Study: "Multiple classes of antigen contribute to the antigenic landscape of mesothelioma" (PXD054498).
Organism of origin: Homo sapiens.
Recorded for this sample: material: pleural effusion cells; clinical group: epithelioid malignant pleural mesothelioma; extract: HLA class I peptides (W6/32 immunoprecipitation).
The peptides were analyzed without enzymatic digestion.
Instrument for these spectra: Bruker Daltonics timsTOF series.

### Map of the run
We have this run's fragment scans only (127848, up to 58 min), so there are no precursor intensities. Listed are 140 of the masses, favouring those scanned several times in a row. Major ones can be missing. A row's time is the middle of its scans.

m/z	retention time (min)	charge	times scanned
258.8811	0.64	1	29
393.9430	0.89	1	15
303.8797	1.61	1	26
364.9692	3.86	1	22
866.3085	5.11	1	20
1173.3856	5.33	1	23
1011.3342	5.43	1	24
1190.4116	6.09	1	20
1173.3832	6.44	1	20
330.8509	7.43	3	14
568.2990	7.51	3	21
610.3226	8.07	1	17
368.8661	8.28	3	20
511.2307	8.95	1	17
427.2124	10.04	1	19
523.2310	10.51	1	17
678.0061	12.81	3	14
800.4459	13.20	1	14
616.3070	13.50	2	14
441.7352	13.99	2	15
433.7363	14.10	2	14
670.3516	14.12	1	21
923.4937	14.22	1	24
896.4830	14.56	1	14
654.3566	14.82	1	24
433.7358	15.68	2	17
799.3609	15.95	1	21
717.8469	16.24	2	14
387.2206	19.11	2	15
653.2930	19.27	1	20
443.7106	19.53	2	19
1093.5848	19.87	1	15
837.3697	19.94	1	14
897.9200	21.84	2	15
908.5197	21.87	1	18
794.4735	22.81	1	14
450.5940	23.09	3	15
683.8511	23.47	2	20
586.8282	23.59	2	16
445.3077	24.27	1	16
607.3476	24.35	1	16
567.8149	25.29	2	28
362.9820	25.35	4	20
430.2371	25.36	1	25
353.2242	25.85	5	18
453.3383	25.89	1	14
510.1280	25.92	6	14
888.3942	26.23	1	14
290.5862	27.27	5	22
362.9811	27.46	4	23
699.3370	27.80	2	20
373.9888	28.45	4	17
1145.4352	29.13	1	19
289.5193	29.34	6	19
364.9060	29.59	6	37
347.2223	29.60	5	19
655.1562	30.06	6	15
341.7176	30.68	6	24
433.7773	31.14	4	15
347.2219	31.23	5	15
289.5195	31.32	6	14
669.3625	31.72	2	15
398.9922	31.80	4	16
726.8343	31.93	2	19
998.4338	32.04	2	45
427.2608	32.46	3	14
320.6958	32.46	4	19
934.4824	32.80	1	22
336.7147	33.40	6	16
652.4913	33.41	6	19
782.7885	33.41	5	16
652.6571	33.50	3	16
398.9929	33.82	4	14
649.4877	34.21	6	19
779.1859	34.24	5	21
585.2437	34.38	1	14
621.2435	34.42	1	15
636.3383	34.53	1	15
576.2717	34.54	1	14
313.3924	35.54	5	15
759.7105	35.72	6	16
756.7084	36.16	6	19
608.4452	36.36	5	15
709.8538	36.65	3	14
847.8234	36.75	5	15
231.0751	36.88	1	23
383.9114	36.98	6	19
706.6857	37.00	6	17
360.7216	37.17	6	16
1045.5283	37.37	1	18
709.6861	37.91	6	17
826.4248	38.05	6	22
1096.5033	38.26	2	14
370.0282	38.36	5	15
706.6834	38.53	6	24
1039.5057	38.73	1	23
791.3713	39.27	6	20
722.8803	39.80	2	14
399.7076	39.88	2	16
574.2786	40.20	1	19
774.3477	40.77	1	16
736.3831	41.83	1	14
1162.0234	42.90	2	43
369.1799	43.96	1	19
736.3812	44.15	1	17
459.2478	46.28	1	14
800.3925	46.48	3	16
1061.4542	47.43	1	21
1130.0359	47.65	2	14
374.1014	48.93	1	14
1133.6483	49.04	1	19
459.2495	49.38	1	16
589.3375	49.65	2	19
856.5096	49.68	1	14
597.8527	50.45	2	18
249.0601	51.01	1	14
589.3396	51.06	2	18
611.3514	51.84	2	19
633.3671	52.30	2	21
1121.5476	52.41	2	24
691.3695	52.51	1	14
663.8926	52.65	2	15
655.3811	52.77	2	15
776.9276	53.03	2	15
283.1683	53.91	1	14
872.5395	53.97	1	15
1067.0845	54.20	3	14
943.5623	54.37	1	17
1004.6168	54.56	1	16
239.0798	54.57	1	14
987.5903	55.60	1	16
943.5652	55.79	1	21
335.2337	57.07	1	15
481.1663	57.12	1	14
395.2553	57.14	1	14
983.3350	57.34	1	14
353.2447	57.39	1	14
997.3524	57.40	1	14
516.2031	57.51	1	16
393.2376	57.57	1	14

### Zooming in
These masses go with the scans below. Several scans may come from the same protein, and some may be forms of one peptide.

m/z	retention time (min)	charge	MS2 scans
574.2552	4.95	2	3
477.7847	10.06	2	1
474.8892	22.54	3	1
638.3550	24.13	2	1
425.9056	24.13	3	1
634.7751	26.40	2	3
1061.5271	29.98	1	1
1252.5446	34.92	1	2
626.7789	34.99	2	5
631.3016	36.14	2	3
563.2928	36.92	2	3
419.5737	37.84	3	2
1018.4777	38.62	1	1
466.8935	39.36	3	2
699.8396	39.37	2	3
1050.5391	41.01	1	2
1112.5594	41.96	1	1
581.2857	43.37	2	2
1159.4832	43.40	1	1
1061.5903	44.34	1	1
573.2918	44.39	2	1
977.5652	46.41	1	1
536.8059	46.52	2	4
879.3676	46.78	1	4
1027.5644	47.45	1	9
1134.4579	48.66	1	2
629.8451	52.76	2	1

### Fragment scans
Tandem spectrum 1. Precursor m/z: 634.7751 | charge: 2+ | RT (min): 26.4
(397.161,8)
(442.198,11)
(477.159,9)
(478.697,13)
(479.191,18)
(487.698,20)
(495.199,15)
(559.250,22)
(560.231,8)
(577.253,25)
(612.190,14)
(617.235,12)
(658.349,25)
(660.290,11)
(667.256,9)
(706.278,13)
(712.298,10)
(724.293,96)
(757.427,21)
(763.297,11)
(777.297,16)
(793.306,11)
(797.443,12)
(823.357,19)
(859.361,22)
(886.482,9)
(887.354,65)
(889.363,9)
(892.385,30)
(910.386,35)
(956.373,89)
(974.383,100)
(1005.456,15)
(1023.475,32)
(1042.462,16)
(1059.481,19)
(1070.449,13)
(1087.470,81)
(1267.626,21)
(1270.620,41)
Suggested sequence: KFADDM[Oxidation]YSLY
Est. probability: 99%
Annotation: 974.38: b8 | 724.29: b6 | 956.37: b8-18 | 1087.47: b9 | 887.35: b7 | 910.39: b8-64 | 1023.48: b9-64 | 577.25: b5 | 559.25: b5-18 | 859.36: a7 | 487.70: b8(2+) | 1059.48: a9 | 823.36: b7-64 | 706.28: b6-18 | 478.70: b8-18(2+) | 1070.45: b9-17 | 660.29: b6-64 | 560.23: b5-17

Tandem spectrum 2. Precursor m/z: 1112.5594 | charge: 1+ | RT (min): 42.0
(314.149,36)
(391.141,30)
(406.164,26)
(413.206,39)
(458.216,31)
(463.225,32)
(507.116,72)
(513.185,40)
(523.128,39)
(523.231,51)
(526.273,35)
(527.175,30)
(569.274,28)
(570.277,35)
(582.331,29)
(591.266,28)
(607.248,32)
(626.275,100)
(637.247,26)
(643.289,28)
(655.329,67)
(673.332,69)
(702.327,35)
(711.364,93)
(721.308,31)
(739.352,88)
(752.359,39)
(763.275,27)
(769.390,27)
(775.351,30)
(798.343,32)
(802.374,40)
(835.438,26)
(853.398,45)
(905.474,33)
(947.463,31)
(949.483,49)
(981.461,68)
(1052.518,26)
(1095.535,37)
Suggested sequence: YYIEGINQL
Est. probability: 99%
Annotation: 626.28: b5 | 711.36: a6 | 739.35: b6 | 673.33: y6 | 981.46: b8 | 655.33: y6-18 | 949.48: y8 | 853.40: b7 | 413.21: GINQ internal | 1095.54: precursor-17 | 569.27: b4 | 769.39: y7-17

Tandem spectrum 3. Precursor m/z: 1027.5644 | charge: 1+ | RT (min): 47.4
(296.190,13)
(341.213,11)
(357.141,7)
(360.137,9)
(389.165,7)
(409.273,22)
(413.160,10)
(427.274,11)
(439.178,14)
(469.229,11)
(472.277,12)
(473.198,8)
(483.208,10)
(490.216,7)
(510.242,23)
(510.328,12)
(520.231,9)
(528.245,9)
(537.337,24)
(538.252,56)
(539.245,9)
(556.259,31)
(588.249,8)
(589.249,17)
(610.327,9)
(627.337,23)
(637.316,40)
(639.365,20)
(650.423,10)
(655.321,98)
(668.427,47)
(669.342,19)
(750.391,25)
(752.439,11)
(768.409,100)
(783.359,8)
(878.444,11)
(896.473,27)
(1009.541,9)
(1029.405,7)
Suggested sequence: EETPVVLQL
Est. probability: 99%
Annotation: 768.41: b7 | 655.32: b6 | 538.25: b5-18 | 668.43: y6 | 637.32: b6-18 | 556.26: b5 | 896.47: b8 | 750.39: b7-18 | 537.34: PVVLQ internal | 627.34: a6 | 409.27: PVVL internal | 439.18: b4-18 | 296.19: PVV internal | 878.44: b8-18 | 752.44: y7-17 | 341.21: VLQ internal | 1009.54: precursor-18 | 360.14: b3

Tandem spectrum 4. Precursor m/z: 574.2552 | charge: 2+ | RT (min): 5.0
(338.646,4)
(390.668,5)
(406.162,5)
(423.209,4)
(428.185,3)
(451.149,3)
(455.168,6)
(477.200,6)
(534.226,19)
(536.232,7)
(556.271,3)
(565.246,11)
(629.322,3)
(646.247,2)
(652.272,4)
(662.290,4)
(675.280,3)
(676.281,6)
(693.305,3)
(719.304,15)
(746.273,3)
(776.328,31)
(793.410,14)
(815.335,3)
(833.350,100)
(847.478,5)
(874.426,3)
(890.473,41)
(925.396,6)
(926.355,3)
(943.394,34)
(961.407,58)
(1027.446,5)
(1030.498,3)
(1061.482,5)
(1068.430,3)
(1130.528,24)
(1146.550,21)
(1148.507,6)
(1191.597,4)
Suggested sequence: SVQGGGQGAHSY
Est. probability: 99%
Annotation: 833.35: y9 | 961.41: y10 | 943.39: y10-18 | 776.33: y8 | 534.23: y5 | 719.30: y7 | 565.25: precursor-18(2+) | 477.20: y4 | 406.16: y3 | 662.29: y6 | 815.34: y9-18

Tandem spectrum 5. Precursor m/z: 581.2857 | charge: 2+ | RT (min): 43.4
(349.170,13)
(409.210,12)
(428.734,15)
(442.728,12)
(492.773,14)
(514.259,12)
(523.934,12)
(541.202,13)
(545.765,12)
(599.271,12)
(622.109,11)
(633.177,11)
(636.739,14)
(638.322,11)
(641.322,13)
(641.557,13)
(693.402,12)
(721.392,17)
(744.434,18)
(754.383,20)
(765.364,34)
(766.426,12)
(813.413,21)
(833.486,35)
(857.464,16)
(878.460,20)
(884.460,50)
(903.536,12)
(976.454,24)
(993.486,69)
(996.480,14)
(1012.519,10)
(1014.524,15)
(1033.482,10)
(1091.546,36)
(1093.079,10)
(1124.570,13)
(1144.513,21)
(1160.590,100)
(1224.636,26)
Suggested sequence: APDLSRMLQM
Est. probability: 99%
Annotation: 993.49: y8 | 884.46: b8 | 765.36: y6 | 976.45: y8-17 | 878.46: y7 | 754.38: b7-17 | 545.77: y9(2+) | 442.73: b8(2+) | 1012.52: b9

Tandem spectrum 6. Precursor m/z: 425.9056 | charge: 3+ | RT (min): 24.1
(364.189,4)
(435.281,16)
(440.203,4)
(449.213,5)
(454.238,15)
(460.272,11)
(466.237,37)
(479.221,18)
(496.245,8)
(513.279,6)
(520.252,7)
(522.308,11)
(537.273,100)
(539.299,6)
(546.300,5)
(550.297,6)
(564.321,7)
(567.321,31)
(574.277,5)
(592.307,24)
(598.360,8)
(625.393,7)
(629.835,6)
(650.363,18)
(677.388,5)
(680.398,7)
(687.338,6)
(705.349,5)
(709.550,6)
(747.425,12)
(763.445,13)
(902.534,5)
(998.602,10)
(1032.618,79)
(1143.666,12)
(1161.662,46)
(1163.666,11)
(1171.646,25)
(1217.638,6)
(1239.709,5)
Suggested sequence: NELRLIAQRY
Est. probability: 99%
Annotation: 537.27: y4 | 1032.62: y8 | 1161.66: y9 | 466.24: y3 | 650.36: y5 | 763.45: y6 | 1143.67: y9-18 | 460.27: y7(2+) | 496.25: b4-17 | 520.25: y4-17 | 539.30: b9-17(2+) | 513.28: b4 | 449.21: y3-17

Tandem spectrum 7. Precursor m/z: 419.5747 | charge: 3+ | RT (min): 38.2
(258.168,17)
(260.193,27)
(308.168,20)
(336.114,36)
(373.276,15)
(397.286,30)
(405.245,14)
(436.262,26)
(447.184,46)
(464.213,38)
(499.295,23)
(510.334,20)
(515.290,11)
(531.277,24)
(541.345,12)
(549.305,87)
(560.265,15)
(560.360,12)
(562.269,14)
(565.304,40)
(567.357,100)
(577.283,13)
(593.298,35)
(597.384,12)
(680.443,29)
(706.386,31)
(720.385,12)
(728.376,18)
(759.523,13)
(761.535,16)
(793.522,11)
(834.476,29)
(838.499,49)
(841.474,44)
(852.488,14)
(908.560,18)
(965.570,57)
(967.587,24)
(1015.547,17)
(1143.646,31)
Suggested sequence: KYGDLLGHLKI
Est. probability: 90%
Annotation: 567.36: y5 | 549.31: a5 | 965.57: y9 | 447.18: b4-17 | 464.21: b4 | 336.11: YGD internal | 680.44: y6 | 260.19: y2 | 436.26: GHLK internal | 308.17: LGH internal | 510.33: y4 | 908.56: y8 | 560.27: b5-17 | 373.28: y3 | 577.28: b5 | 793.52: y7

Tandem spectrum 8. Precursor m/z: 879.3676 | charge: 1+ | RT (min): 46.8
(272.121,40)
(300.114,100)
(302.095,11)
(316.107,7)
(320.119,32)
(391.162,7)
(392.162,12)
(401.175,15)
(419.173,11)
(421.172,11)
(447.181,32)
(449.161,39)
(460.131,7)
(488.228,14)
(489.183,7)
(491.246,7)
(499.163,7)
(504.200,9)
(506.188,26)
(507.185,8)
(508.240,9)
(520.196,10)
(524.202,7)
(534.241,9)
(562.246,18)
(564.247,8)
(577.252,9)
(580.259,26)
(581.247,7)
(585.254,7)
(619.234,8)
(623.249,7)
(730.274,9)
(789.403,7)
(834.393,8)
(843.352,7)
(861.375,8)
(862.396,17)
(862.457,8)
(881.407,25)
Suggested sequence: [Acetyl]-ADAFGDEL
Est. probability: 90%
Annotation: 300.11: b3 | 272.12: a3 | 449.16: FGDE internal | 447.18: b4 | 320.12: FGD internal | 580.26: y5 | 562.25: y5-18 | 302.10: GDE internal | 504.20: b5 | 619.23: b6 | 391.16: DAFG internal

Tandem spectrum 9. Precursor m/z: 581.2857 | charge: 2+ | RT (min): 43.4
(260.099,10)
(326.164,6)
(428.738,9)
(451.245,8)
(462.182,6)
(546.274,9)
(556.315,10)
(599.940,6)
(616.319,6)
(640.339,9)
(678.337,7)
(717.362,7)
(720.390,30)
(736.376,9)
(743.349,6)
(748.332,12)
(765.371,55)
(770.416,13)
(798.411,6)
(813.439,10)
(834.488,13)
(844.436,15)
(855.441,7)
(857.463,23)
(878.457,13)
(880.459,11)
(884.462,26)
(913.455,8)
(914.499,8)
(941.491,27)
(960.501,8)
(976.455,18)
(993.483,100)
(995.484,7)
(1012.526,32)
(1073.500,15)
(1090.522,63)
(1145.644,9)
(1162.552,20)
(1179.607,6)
The same precursor as scan 5 and at about the same time. Shared peaks include scan 5's b8, b9, y6, y7 and y8.
Suggested sequence: APDLSRMLQM
Est. probability: 99%
Annotation: 993.48: y8 | 1090.52: y9 | 765.37: y6 | 1012.53: b9 | 884.46: b8 | 976.46: y8-17 | 1073.50: y9-17 | 878.46: y7 | 640.34: b6 | 995.48: b9-17 | 678.34: y5 | 326.16: PDL internal

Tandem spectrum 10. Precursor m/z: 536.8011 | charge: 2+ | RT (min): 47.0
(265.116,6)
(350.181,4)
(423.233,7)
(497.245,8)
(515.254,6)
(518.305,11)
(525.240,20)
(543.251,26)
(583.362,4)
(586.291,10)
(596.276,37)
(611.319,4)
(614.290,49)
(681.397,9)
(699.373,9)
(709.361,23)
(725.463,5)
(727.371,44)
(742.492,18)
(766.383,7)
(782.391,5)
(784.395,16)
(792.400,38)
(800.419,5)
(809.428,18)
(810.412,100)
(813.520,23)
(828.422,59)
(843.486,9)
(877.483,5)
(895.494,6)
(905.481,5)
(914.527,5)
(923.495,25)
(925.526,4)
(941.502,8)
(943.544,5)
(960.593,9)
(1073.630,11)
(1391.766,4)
Suggested sequence: EYIHALTLL
Est. probability: 99%
Annotation: 810.41: b7-18 | 828.42: b7 | 614.29: b5 | 727.37: b6 | 596.28: b5-18 | 543.25: b4 | 923.50: b8-18 | 709.36: b6-18 | 525.24: b4-18 | 586.29: a5 | 699.37: a6 | 941.50: b8 | 423.23: HALT internal | 265.12: a2 | 515.25: a4 | 800.42: a7 | 943.54: y8

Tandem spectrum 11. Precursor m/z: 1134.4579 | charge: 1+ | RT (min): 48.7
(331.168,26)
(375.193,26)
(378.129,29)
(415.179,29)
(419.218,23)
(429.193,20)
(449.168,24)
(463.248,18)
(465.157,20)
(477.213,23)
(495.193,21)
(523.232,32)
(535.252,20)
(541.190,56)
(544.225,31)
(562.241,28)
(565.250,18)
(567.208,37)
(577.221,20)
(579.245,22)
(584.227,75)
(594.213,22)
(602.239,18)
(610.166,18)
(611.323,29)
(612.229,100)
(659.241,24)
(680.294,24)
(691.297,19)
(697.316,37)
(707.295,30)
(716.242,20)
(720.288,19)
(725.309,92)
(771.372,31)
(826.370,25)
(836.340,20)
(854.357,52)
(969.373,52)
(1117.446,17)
Suggested sequence: YFDDALEDF
Est. probability: 99%
Annotation: 612.23: b5 | 725.31: b6 | 584.23: a5 | 541.19: b4 | 969.37: b8 | 854.36: b7 | 697.32: a6 | 523.23: y4 | 707.30: b6-18 | 378.13: FDD internal | 415.18: DDAL internal | 449.17: FDDA internal | 594.21: b5-18 | 429.19: DALE internal | 836.34: b7-18 | 691.30: y6-18 | 1117.45: precursor-17

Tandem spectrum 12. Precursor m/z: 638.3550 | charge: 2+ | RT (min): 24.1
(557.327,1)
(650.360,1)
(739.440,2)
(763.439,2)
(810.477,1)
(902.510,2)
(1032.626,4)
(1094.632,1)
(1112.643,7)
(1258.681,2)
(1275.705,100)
The same neutral mass as scan 6, in a different charge state and at about the same time. Recurring here: scan 6's y5, y6 and y8.
Suggested sequence: NELRLIAQRY
Est. probability: 90%
Annotation: 1275.71: precursor | 1032.63: y8 | 739.44: b6 | 763.44: y6 | 902.51: y7-17 | 1094.63: b9 | 650.36: y5 | 810.48: b7

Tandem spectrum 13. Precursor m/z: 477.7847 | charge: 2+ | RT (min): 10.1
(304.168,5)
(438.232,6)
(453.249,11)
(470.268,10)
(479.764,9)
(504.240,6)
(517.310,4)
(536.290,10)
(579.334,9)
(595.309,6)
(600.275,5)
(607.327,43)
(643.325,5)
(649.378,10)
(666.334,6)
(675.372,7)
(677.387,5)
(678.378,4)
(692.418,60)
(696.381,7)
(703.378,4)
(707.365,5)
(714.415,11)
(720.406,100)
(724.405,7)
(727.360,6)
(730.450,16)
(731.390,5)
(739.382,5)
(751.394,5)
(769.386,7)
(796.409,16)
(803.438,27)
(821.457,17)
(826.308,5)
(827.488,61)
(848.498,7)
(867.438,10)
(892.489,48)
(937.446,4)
Suggested sequence: none found

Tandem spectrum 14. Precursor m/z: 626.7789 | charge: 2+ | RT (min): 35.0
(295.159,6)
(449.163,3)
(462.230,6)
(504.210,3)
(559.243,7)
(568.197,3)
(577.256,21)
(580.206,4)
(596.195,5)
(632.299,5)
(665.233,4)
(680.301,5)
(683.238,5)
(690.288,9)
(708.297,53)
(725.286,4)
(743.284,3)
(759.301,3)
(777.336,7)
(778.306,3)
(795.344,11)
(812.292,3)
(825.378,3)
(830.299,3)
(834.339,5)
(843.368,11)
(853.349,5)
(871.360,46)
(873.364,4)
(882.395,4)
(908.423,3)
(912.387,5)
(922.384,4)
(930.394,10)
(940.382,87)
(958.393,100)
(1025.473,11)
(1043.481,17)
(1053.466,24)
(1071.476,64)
Against scan 1, this peptide measures about 15.99 Da lighter. Shared peaks include scan 1's b5. Shifted by that mass: scan 1's b6 to 708.30, b7 to 871.36, b8 to 958.39, b9 to 1071.48.
Suggested sequence: KFADDMYSLY
Est. probability: 99%
Annotation: 958.39: b8 | 940.38: b8-18 | 1071.48: b9 | 708.30: b6 | 871.36: b7 | 1053.47: b9-18 | 577.26: b5 | 1043.48: a9 | 843.37: a7 | 930.39: a8 | 690.29: b6-18 | 559.24: b5-18 | 462.23: b4 | 295.16: y2 | 853.35: b7-18 | 680.30: a6 | 449.16: FADD internal

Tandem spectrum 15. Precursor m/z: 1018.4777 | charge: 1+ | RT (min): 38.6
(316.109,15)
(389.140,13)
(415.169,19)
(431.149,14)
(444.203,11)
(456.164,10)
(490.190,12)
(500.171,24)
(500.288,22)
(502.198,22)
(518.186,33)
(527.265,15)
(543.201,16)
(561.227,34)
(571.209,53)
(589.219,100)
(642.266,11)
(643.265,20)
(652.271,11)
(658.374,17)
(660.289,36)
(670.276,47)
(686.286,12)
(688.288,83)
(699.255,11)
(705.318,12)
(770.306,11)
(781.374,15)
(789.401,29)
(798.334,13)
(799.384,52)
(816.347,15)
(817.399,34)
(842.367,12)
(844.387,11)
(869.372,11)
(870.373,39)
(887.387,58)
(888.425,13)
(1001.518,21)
Suggested sequence: SWDEAVQAL
Est. probability: 99%
Annotation: 589.22: b5 | 688.29: b6 | 887.39: b8 | 571.21: b5-18 | 670.28: b6-18 | 870.37: b8-17 | 660.29: a6 | 561.23: a5 | 518.19: b4 | 500.17: b4-18 | 316.11: DEA internal | 816.35: b7 | 431.15: WDE internal | 798.33: b7-18 | 389.14: b3 | 490.19: a4 | 869.37: b8-18

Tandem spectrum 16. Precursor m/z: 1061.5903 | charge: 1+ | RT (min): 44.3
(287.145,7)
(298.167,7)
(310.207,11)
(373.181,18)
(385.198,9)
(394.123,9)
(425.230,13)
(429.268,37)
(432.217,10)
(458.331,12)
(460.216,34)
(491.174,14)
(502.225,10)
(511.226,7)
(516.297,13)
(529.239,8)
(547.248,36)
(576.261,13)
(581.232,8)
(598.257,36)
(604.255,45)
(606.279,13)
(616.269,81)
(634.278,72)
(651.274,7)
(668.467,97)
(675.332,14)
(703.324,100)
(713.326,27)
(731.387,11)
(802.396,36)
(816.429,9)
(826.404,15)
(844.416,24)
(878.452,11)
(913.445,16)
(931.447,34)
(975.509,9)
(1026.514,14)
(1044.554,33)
Suggested sequence: DYDPLVVKL
Est. probability: 99%
Annotation: 703.32: b6 | 668.47: y6 | 604.26: b5 | 802.40: b7 | 1044.55: precursor-17 | 491.17: b4 | 675.33: a6 | 576.26: a5 | 425.23: DPLV internal | 458.33: y4 | 310.21: PLV internal | 394.12: b3

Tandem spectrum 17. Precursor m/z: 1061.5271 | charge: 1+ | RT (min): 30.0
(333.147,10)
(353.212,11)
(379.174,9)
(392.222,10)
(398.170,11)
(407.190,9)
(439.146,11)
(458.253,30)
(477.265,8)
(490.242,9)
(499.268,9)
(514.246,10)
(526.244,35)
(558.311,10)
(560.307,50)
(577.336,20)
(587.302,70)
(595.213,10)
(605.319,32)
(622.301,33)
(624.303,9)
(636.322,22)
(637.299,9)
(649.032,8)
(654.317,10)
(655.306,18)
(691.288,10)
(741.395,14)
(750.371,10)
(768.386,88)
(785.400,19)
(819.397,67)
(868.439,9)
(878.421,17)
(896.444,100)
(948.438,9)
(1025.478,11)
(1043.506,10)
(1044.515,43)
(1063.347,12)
Suggested sequence: LEKSFYQF
Est. probability: 99%
Annotation: 896.44: b7 | 768.39: b6 | 819.40: y6 | 605.32: b5 | 458.25: b4 | 577.34: a5 | 398.17: SFY internal | 1043.51: precursor-18 | 750.37: b6-18 | 868.44: a7 | 948.44: y7

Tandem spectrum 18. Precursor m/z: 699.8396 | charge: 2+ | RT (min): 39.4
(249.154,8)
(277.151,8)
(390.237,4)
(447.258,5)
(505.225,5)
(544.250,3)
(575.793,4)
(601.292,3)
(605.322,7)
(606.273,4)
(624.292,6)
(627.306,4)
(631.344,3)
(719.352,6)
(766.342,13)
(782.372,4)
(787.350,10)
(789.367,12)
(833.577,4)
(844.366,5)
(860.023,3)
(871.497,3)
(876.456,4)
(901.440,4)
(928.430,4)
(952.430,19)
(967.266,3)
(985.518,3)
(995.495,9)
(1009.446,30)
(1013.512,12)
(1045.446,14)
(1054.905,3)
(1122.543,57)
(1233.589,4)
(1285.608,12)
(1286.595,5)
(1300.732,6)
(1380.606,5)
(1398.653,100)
Suggested sequence: LYIGWDKHYGF
Est. probability: 99%
Annotation: 1122.54: y9 | 1009.45: y8 | 952.43: y7 | 766.34: y6 | 1013.51: b8 | 1285.61: y10 | 995.50: b8-18 | 277.15: b2 | 249.15: a2 | 447.26: b4 | 505.23: y8(2+) | 1286.60: y10 isotope | 1233.59: b10 | 390.24: b3 | 876.46: b7 | 985.52: a8 | 544.25: DKHY internal

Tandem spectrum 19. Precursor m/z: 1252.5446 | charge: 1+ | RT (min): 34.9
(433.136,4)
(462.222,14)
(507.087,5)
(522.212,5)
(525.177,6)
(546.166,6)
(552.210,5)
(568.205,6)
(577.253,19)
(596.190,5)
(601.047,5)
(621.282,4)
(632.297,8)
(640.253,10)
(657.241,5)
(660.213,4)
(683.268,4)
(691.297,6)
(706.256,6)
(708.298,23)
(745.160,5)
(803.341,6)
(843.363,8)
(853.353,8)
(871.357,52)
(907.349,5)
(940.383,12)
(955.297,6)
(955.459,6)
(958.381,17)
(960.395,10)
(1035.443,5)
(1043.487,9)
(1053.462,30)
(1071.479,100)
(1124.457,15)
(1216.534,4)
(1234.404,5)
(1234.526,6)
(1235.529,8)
The same neutral mass as scan 14, at another charge and at about the same time. Recurring here: that scan's b4, b5, b6, b7, b8 and b9.
Suggested sequence: KFADDMYSLY
Est. probability: 99%
Annotation: 1071.48: b9 | 871.36: b7 | 1053.46: b9-18 | 708.30: b6 | 577.25: b5 | 958.38: b8 | 1124.46: y9 | 462.22: b4 | 940.38: b8-18 | 1043.49: a9 | 1235.53: precursor-17 | 853.35: b7-18 | 843.36: a7 | 691.30: b6-17 | 1234.53: precursor-18 | 433.14: ADDM internal

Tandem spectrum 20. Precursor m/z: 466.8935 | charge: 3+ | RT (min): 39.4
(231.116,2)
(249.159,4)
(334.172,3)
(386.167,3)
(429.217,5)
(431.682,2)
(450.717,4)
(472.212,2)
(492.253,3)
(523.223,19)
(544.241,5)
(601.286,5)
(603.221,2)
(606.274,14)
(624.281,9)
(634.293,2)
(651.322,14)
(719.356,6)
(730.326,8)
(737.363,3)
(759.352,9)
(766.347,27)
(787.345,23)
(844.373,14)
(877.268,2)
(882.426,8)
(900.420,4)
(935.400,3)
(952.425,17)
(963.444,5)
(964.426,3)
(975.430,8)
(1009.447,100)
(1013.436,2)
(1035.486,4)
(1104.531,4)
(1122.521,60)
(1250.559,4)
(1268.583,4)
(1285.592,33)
The same neutral mass as scan 18, in a different charge state and at about the same time. Recurring here: scan 18's y6, y7, y8, y9 and y10.
Suggested sequence: LYIGWDKHYGF
Est. probability: 99%
Annotation: 1009.45: y8 | 1122.52: y9 | 1285.59: y10 | 766.35: y6 | 523.22: y4 | 952.43: y7 | 651.32: y5 | 544.24: DKHY internal | 429.22: KHY internal | 249.16: a2 | 935.40: y7-17 | 386.17: y3 | 334.17: YIG internal | 634.29: y5-17 | 472.21: IGWD internal

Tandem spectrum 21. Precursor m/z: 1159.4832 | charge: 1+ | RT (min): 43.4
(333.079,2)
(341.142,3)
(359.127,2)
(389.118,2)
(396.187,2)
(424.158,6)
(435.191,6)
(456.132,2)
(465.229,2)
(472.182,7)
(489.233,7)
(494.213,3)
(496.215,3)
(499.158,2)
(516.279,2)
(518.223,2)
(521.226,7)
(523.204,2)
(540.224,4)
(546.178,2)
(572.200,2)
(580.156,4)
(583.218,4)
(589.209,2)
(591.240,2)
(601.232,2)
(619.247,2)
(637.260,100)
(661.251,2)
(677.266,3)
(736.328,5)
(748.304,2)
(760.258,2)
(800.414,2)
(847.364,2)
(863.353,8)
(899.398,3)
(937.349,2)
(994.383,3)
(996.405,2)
Suggested sequence: MEYVPGGEMF
Est. probability: 99%
Annotation: 637.26: y6 | 863.35: b8 | 472.18: PGGEM internal | 489.23: EYVP internal | 424.16: b3 | 736.33: y7 | 540.22: y5 | 341.14: PGGE internal | 677.27: b6 | 994.38: b9 | 899.40: y8 | 619.25: y6-18 | 523.20: b4

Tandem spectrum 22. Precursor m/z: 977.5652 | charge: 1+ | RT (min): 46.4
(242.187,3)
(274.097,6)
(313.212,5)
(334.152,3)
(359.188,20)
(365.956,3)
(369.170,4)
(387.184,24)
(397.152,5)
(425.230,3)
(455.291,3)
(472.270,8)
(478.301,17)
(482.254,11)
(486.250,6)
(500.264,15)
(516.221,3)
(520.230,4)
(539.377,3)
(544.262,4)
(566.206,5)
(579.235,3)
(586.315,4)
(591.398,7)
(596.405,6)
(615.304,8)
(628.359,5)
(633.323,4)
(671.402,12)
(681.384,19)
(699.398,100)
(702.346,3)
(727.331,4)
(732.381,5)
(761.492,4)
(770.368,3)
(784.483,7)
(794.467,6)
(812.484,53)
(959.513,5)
Suggested sequence: SEGLIKALF
Est. probability: 99%
Annotation: 699.40: b7 | 812.48: b8 | 387.18: b4 | 359.19: a4 | 681.38: b7-18 | 478.30: y4 | 500.26: b5 | 671.40: a7 | 482.25: b5-18 | 472.27: a5 | 591.40: y5 | 784.48: a8 | 794.47: b8-18 | 274.10: b3 | 628.36: b6 | 761.49: y7 | 369.17: b4-18 | 242.19: IK internal

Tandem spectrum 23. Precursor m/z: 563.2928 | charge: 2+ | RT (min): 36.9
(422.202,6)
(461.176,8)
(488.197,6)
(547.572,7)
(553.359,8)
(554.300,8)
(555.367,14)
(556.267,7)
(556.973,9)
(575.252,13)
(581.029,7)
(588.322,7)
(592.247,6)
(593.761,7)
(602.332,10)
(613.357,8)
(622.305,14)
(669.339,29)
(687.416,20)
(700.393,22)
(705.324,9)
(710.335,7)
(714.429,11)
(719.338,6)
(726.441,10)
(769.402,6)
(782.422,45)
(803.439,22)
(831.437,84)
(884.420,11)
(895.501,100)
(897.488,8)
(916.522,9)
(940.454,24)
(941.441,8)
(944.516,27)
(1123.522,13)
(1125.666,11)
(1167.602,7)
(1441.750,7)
Suggested sequence: TEILRSMLY
Est. probability: 99%
Annotation: 895.50: y7 | 831.44: b7 | 782.42: y6 | 669.34: y5 | 944.52: b8 | 803.44: a7 | 700.39: b6 | 916.52: a8 | 613.36: b5 | 554.30: precursor-18(2+)

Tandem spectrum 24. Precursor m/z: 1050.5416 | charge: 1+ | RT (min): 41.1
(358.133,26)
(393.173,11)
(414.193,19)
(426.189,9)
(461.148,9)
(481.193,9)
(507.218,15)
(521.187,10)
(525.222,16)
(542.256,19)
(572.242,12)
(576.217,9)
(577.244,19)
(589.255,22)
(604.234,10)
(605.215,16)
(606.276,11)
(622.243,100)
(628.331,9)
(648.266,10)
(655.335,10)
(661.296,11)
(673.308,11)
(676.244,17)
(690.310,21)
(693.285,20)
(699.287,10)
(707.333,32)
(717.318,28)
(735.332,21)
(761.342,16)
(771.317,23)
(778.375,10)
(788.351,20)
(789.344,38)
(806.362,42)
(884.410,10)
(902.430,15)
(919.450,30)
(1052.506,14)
Suggested sequence: TYQNDIALI
Est. probability: 99%
Annotation: 622.24: b5 | 806.36: b7 | 789.34: b7-17 | 707.33: a6 | 919.45: b8 | 717.32: b6-18 | 358.13: QND internal | 735.33: b6 | 788.35: b7-18 | 414.19: NDIA internal | 605.22: b5-17 | 902.43: b8-17 | 507.22: b4 | 393.17: b3 | 604.23: b5-18 | 778.38: a7

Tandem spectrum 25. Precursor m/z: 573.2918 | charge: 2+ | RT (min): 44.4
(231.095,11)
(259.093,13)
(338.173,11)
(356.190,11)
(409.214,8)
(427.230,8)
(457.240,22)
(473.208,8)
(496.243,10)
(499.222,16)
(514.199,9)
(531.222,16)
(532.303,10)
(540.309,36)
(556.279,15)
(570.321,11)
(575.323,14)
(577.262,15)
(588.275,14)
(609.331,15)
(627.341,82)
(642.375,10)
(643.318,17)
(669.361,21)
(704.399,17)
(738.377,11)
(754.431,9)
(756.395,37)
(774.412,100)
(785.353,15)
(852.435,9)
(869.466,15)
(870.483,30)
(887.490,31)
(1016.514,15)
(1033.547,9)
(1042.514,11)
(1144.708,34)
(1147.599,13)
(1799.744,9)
Suggested sequence: EEIFSLAHSL
Est. probability: 99%
Annotation: 774.41: y7 | 627.34: y6 | 756.40: y7-18 | 540.31: y5 | 887.49: y8 | 609.33: y6-18 | 869.47: y8-18 | 1016.51: y9 | 259.09: b2 | 356.19: y3 | 338.17: y3-18 | 231.10: a2 | 409.21: y4-18 | 427.23: y4

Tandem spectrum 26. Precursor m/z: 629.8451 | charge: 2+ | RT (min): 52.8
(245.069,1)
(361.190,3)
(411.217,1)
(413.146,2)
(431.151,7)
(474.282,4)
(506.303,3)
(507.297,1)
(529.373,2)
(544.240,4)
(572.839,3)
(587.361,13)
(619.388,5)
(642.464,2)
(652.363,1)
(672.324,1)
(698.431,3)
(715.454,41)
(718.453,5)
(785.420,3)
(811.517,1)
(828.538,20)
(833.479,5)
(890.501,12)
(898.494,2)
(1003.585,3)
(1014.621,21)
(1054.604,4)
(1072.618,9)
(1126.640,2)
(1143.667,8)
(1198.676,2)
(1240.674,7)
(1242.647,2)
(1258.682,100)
Suggested sequence: DEWIKILRW
Est. probability: 99%
Annotation: 1258.68: precursor | 715.45: y5 | 1014.62: y7 | 828.54: y6 | 587.36: y4 | 1143.67: y8 | 431.15: b3 | 1054.60: b8 | 474.28: y3 | 544.24: b4 | 785.42: b6 | 698.43: y5-17 | 361.19: y2 | 1126.64: y8-17 | 413.15: b3-18 | 898.49: b7 | 811.52: y6-17 | 672.32: b5 | 245.07: b2

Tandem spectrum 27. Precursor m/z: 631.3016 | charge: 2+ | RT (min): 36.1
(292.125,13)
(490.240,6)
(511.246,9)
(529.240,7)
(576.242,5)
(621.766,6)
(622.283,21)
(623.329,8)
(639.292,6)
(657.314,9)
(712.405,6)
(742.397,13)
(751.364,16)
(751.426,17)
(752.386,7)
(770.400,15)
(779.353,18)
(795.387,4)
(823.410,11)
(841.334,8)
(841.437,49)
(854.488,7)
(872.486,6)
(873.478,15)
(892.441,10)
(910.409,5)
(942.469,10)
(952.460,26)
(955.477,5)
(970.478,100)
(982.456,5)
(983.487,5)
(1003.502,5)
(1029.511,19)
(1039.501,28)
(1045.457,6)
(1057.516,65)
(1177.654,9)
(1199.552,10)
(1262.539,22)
Suggested sequence: EELRELAESW
Est. probability: 99%
Annotation: 970.48: b8 | 1057.52: b9 | 841.44: b7 | 1039.50: b9-18 | 952.46: b8-18 | 1029.51: a9 | 770.40: b6 | 742.40: a6 | 292.13: y2 | 823.41: b7-18 | 657.31: b5 | 511.25: b4-17 | 752.39: b6-18 | 639.29: b5-18 | 1003.50: y8

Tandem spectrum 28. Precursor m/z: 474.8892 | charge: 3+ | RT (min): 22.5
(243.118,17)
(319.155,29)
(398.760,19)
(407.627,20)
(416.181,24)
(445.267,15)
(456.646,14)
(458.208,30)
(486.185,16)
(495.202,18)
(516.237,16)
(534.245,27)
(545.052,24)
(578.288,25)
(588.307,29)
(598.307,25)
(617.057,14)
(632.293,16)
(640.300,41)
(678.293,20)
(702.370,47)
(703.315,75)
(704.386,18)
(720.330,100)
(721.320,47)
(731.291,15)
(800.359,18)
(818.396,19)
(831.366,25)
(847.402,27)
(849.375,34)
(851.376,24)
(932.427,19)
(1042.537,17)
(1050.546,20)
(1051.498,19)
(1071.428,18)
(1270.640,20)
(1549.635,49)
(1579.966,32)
Suggested sequence: NEKSFDNIRNW
Est. probability: 90%
Annotation: 703.32: b6-18 | 721.32: b6 | 702.37: y5 | 458.21: y3-17 | 588.31: y4 | 1051.50: y8 | 800.36: y6-17

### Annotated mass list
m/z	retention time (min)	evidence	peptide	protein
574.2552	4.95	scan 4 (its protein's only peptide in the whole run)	SVQGGGQGAHSY	RAI1 (rests on one peptide)
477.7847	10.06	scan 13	unknown	-
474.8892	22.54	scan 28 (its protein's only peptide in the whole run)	NEKSFDNIRNW	RAB8A (rests on one peptide)
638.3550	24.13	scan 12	NELRLIAQRY	PSMA4
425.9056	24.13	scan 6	NELRLIAQRY	PSMA4
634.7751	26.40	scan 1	KFADDM[Oxidation]YSLY	ATP6AP2
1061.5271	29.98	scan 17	LEKSFYQF	MTREX
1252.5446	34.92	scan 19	KFADDMYSLY	ATP6AP2
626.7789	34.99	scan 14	KFADDMYSLY	ATP6AP2
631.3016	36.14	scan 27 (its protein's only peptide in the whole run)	EELRELAESW	SYNE3 (rests on one peptide)
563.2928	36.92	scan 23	TEILRSMLY	MTREX (or a close relative)
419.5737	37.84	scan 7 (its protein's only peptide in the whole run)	KYGDLLGHLKI	CLN5 (rests on one peptide)
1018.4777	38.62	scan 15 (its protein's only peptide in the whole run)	SWDEAVQAL	GEMIN5 (rests on one peptide)
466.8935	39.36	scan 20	LYIGWDKHYGF	PSMA4
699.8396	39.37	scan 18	LYIGWDKHYGF	PSMA4
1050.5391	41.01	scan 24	TYQNDIALI	CFI
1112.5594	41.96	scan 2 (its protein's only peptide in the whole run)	YYIEGINQL	NRG2 (rests on one peptide)
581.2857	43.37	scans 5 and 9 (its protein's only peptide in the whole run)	APDLSRMLQM	TRIM34 (rests on one peptide)
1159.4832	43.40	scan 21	MEYVPGGEMF	PRKACA (or a close relative)
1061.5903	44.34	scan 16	DYDPLVVKL	EXOC4
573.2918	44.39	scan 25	EEIFSLAHSL	IPO7
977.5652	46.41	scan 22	SEGLIKALF	MTREX
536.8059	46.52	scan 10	EYIHALTLL	EXOC4
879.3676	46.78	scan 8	[Acetyl]-ADAFGDEL	MTREX
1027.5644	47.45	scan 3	EETPVVLQL	ATP6AP2
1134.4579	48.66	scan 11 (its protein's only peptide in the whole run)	YFDDALEDF	TTC32 (rests on one peptide)
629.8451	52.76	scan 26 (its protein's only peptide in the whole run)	DEWIKILRW	DAPP1 (rests on one peptide)

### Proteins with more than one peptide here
- Scans 1, 3, 14 and 19: 2 peptides of Renin receptor (ATP6AP2, O75787). These scans cover residues 119-127 and 246-255 of its 350 residues.
- Scans 6, 12, 18 and 20: 2 peptides of Proteasome subunit alpha type-4 (PSMA4, P25789). These scans cover residues 88-97 and 135-145 of its 261 residues.
- Scans 8, 17, 22 and 23: 4 peptides of Exosome RNA helicase MTR4 (MTREX, P42285). These scans cover residues 2-9, 229-237, 472-480 and 585-592 of its 1042 residues. 1 of the peptides could also come from a close relative.
- Scans 10 and 16: 2 peptides of Exocyst complex component 4 (EXOC4, Q96A65). These scans cover residues 809-817 and 924-932 of its 974 residues.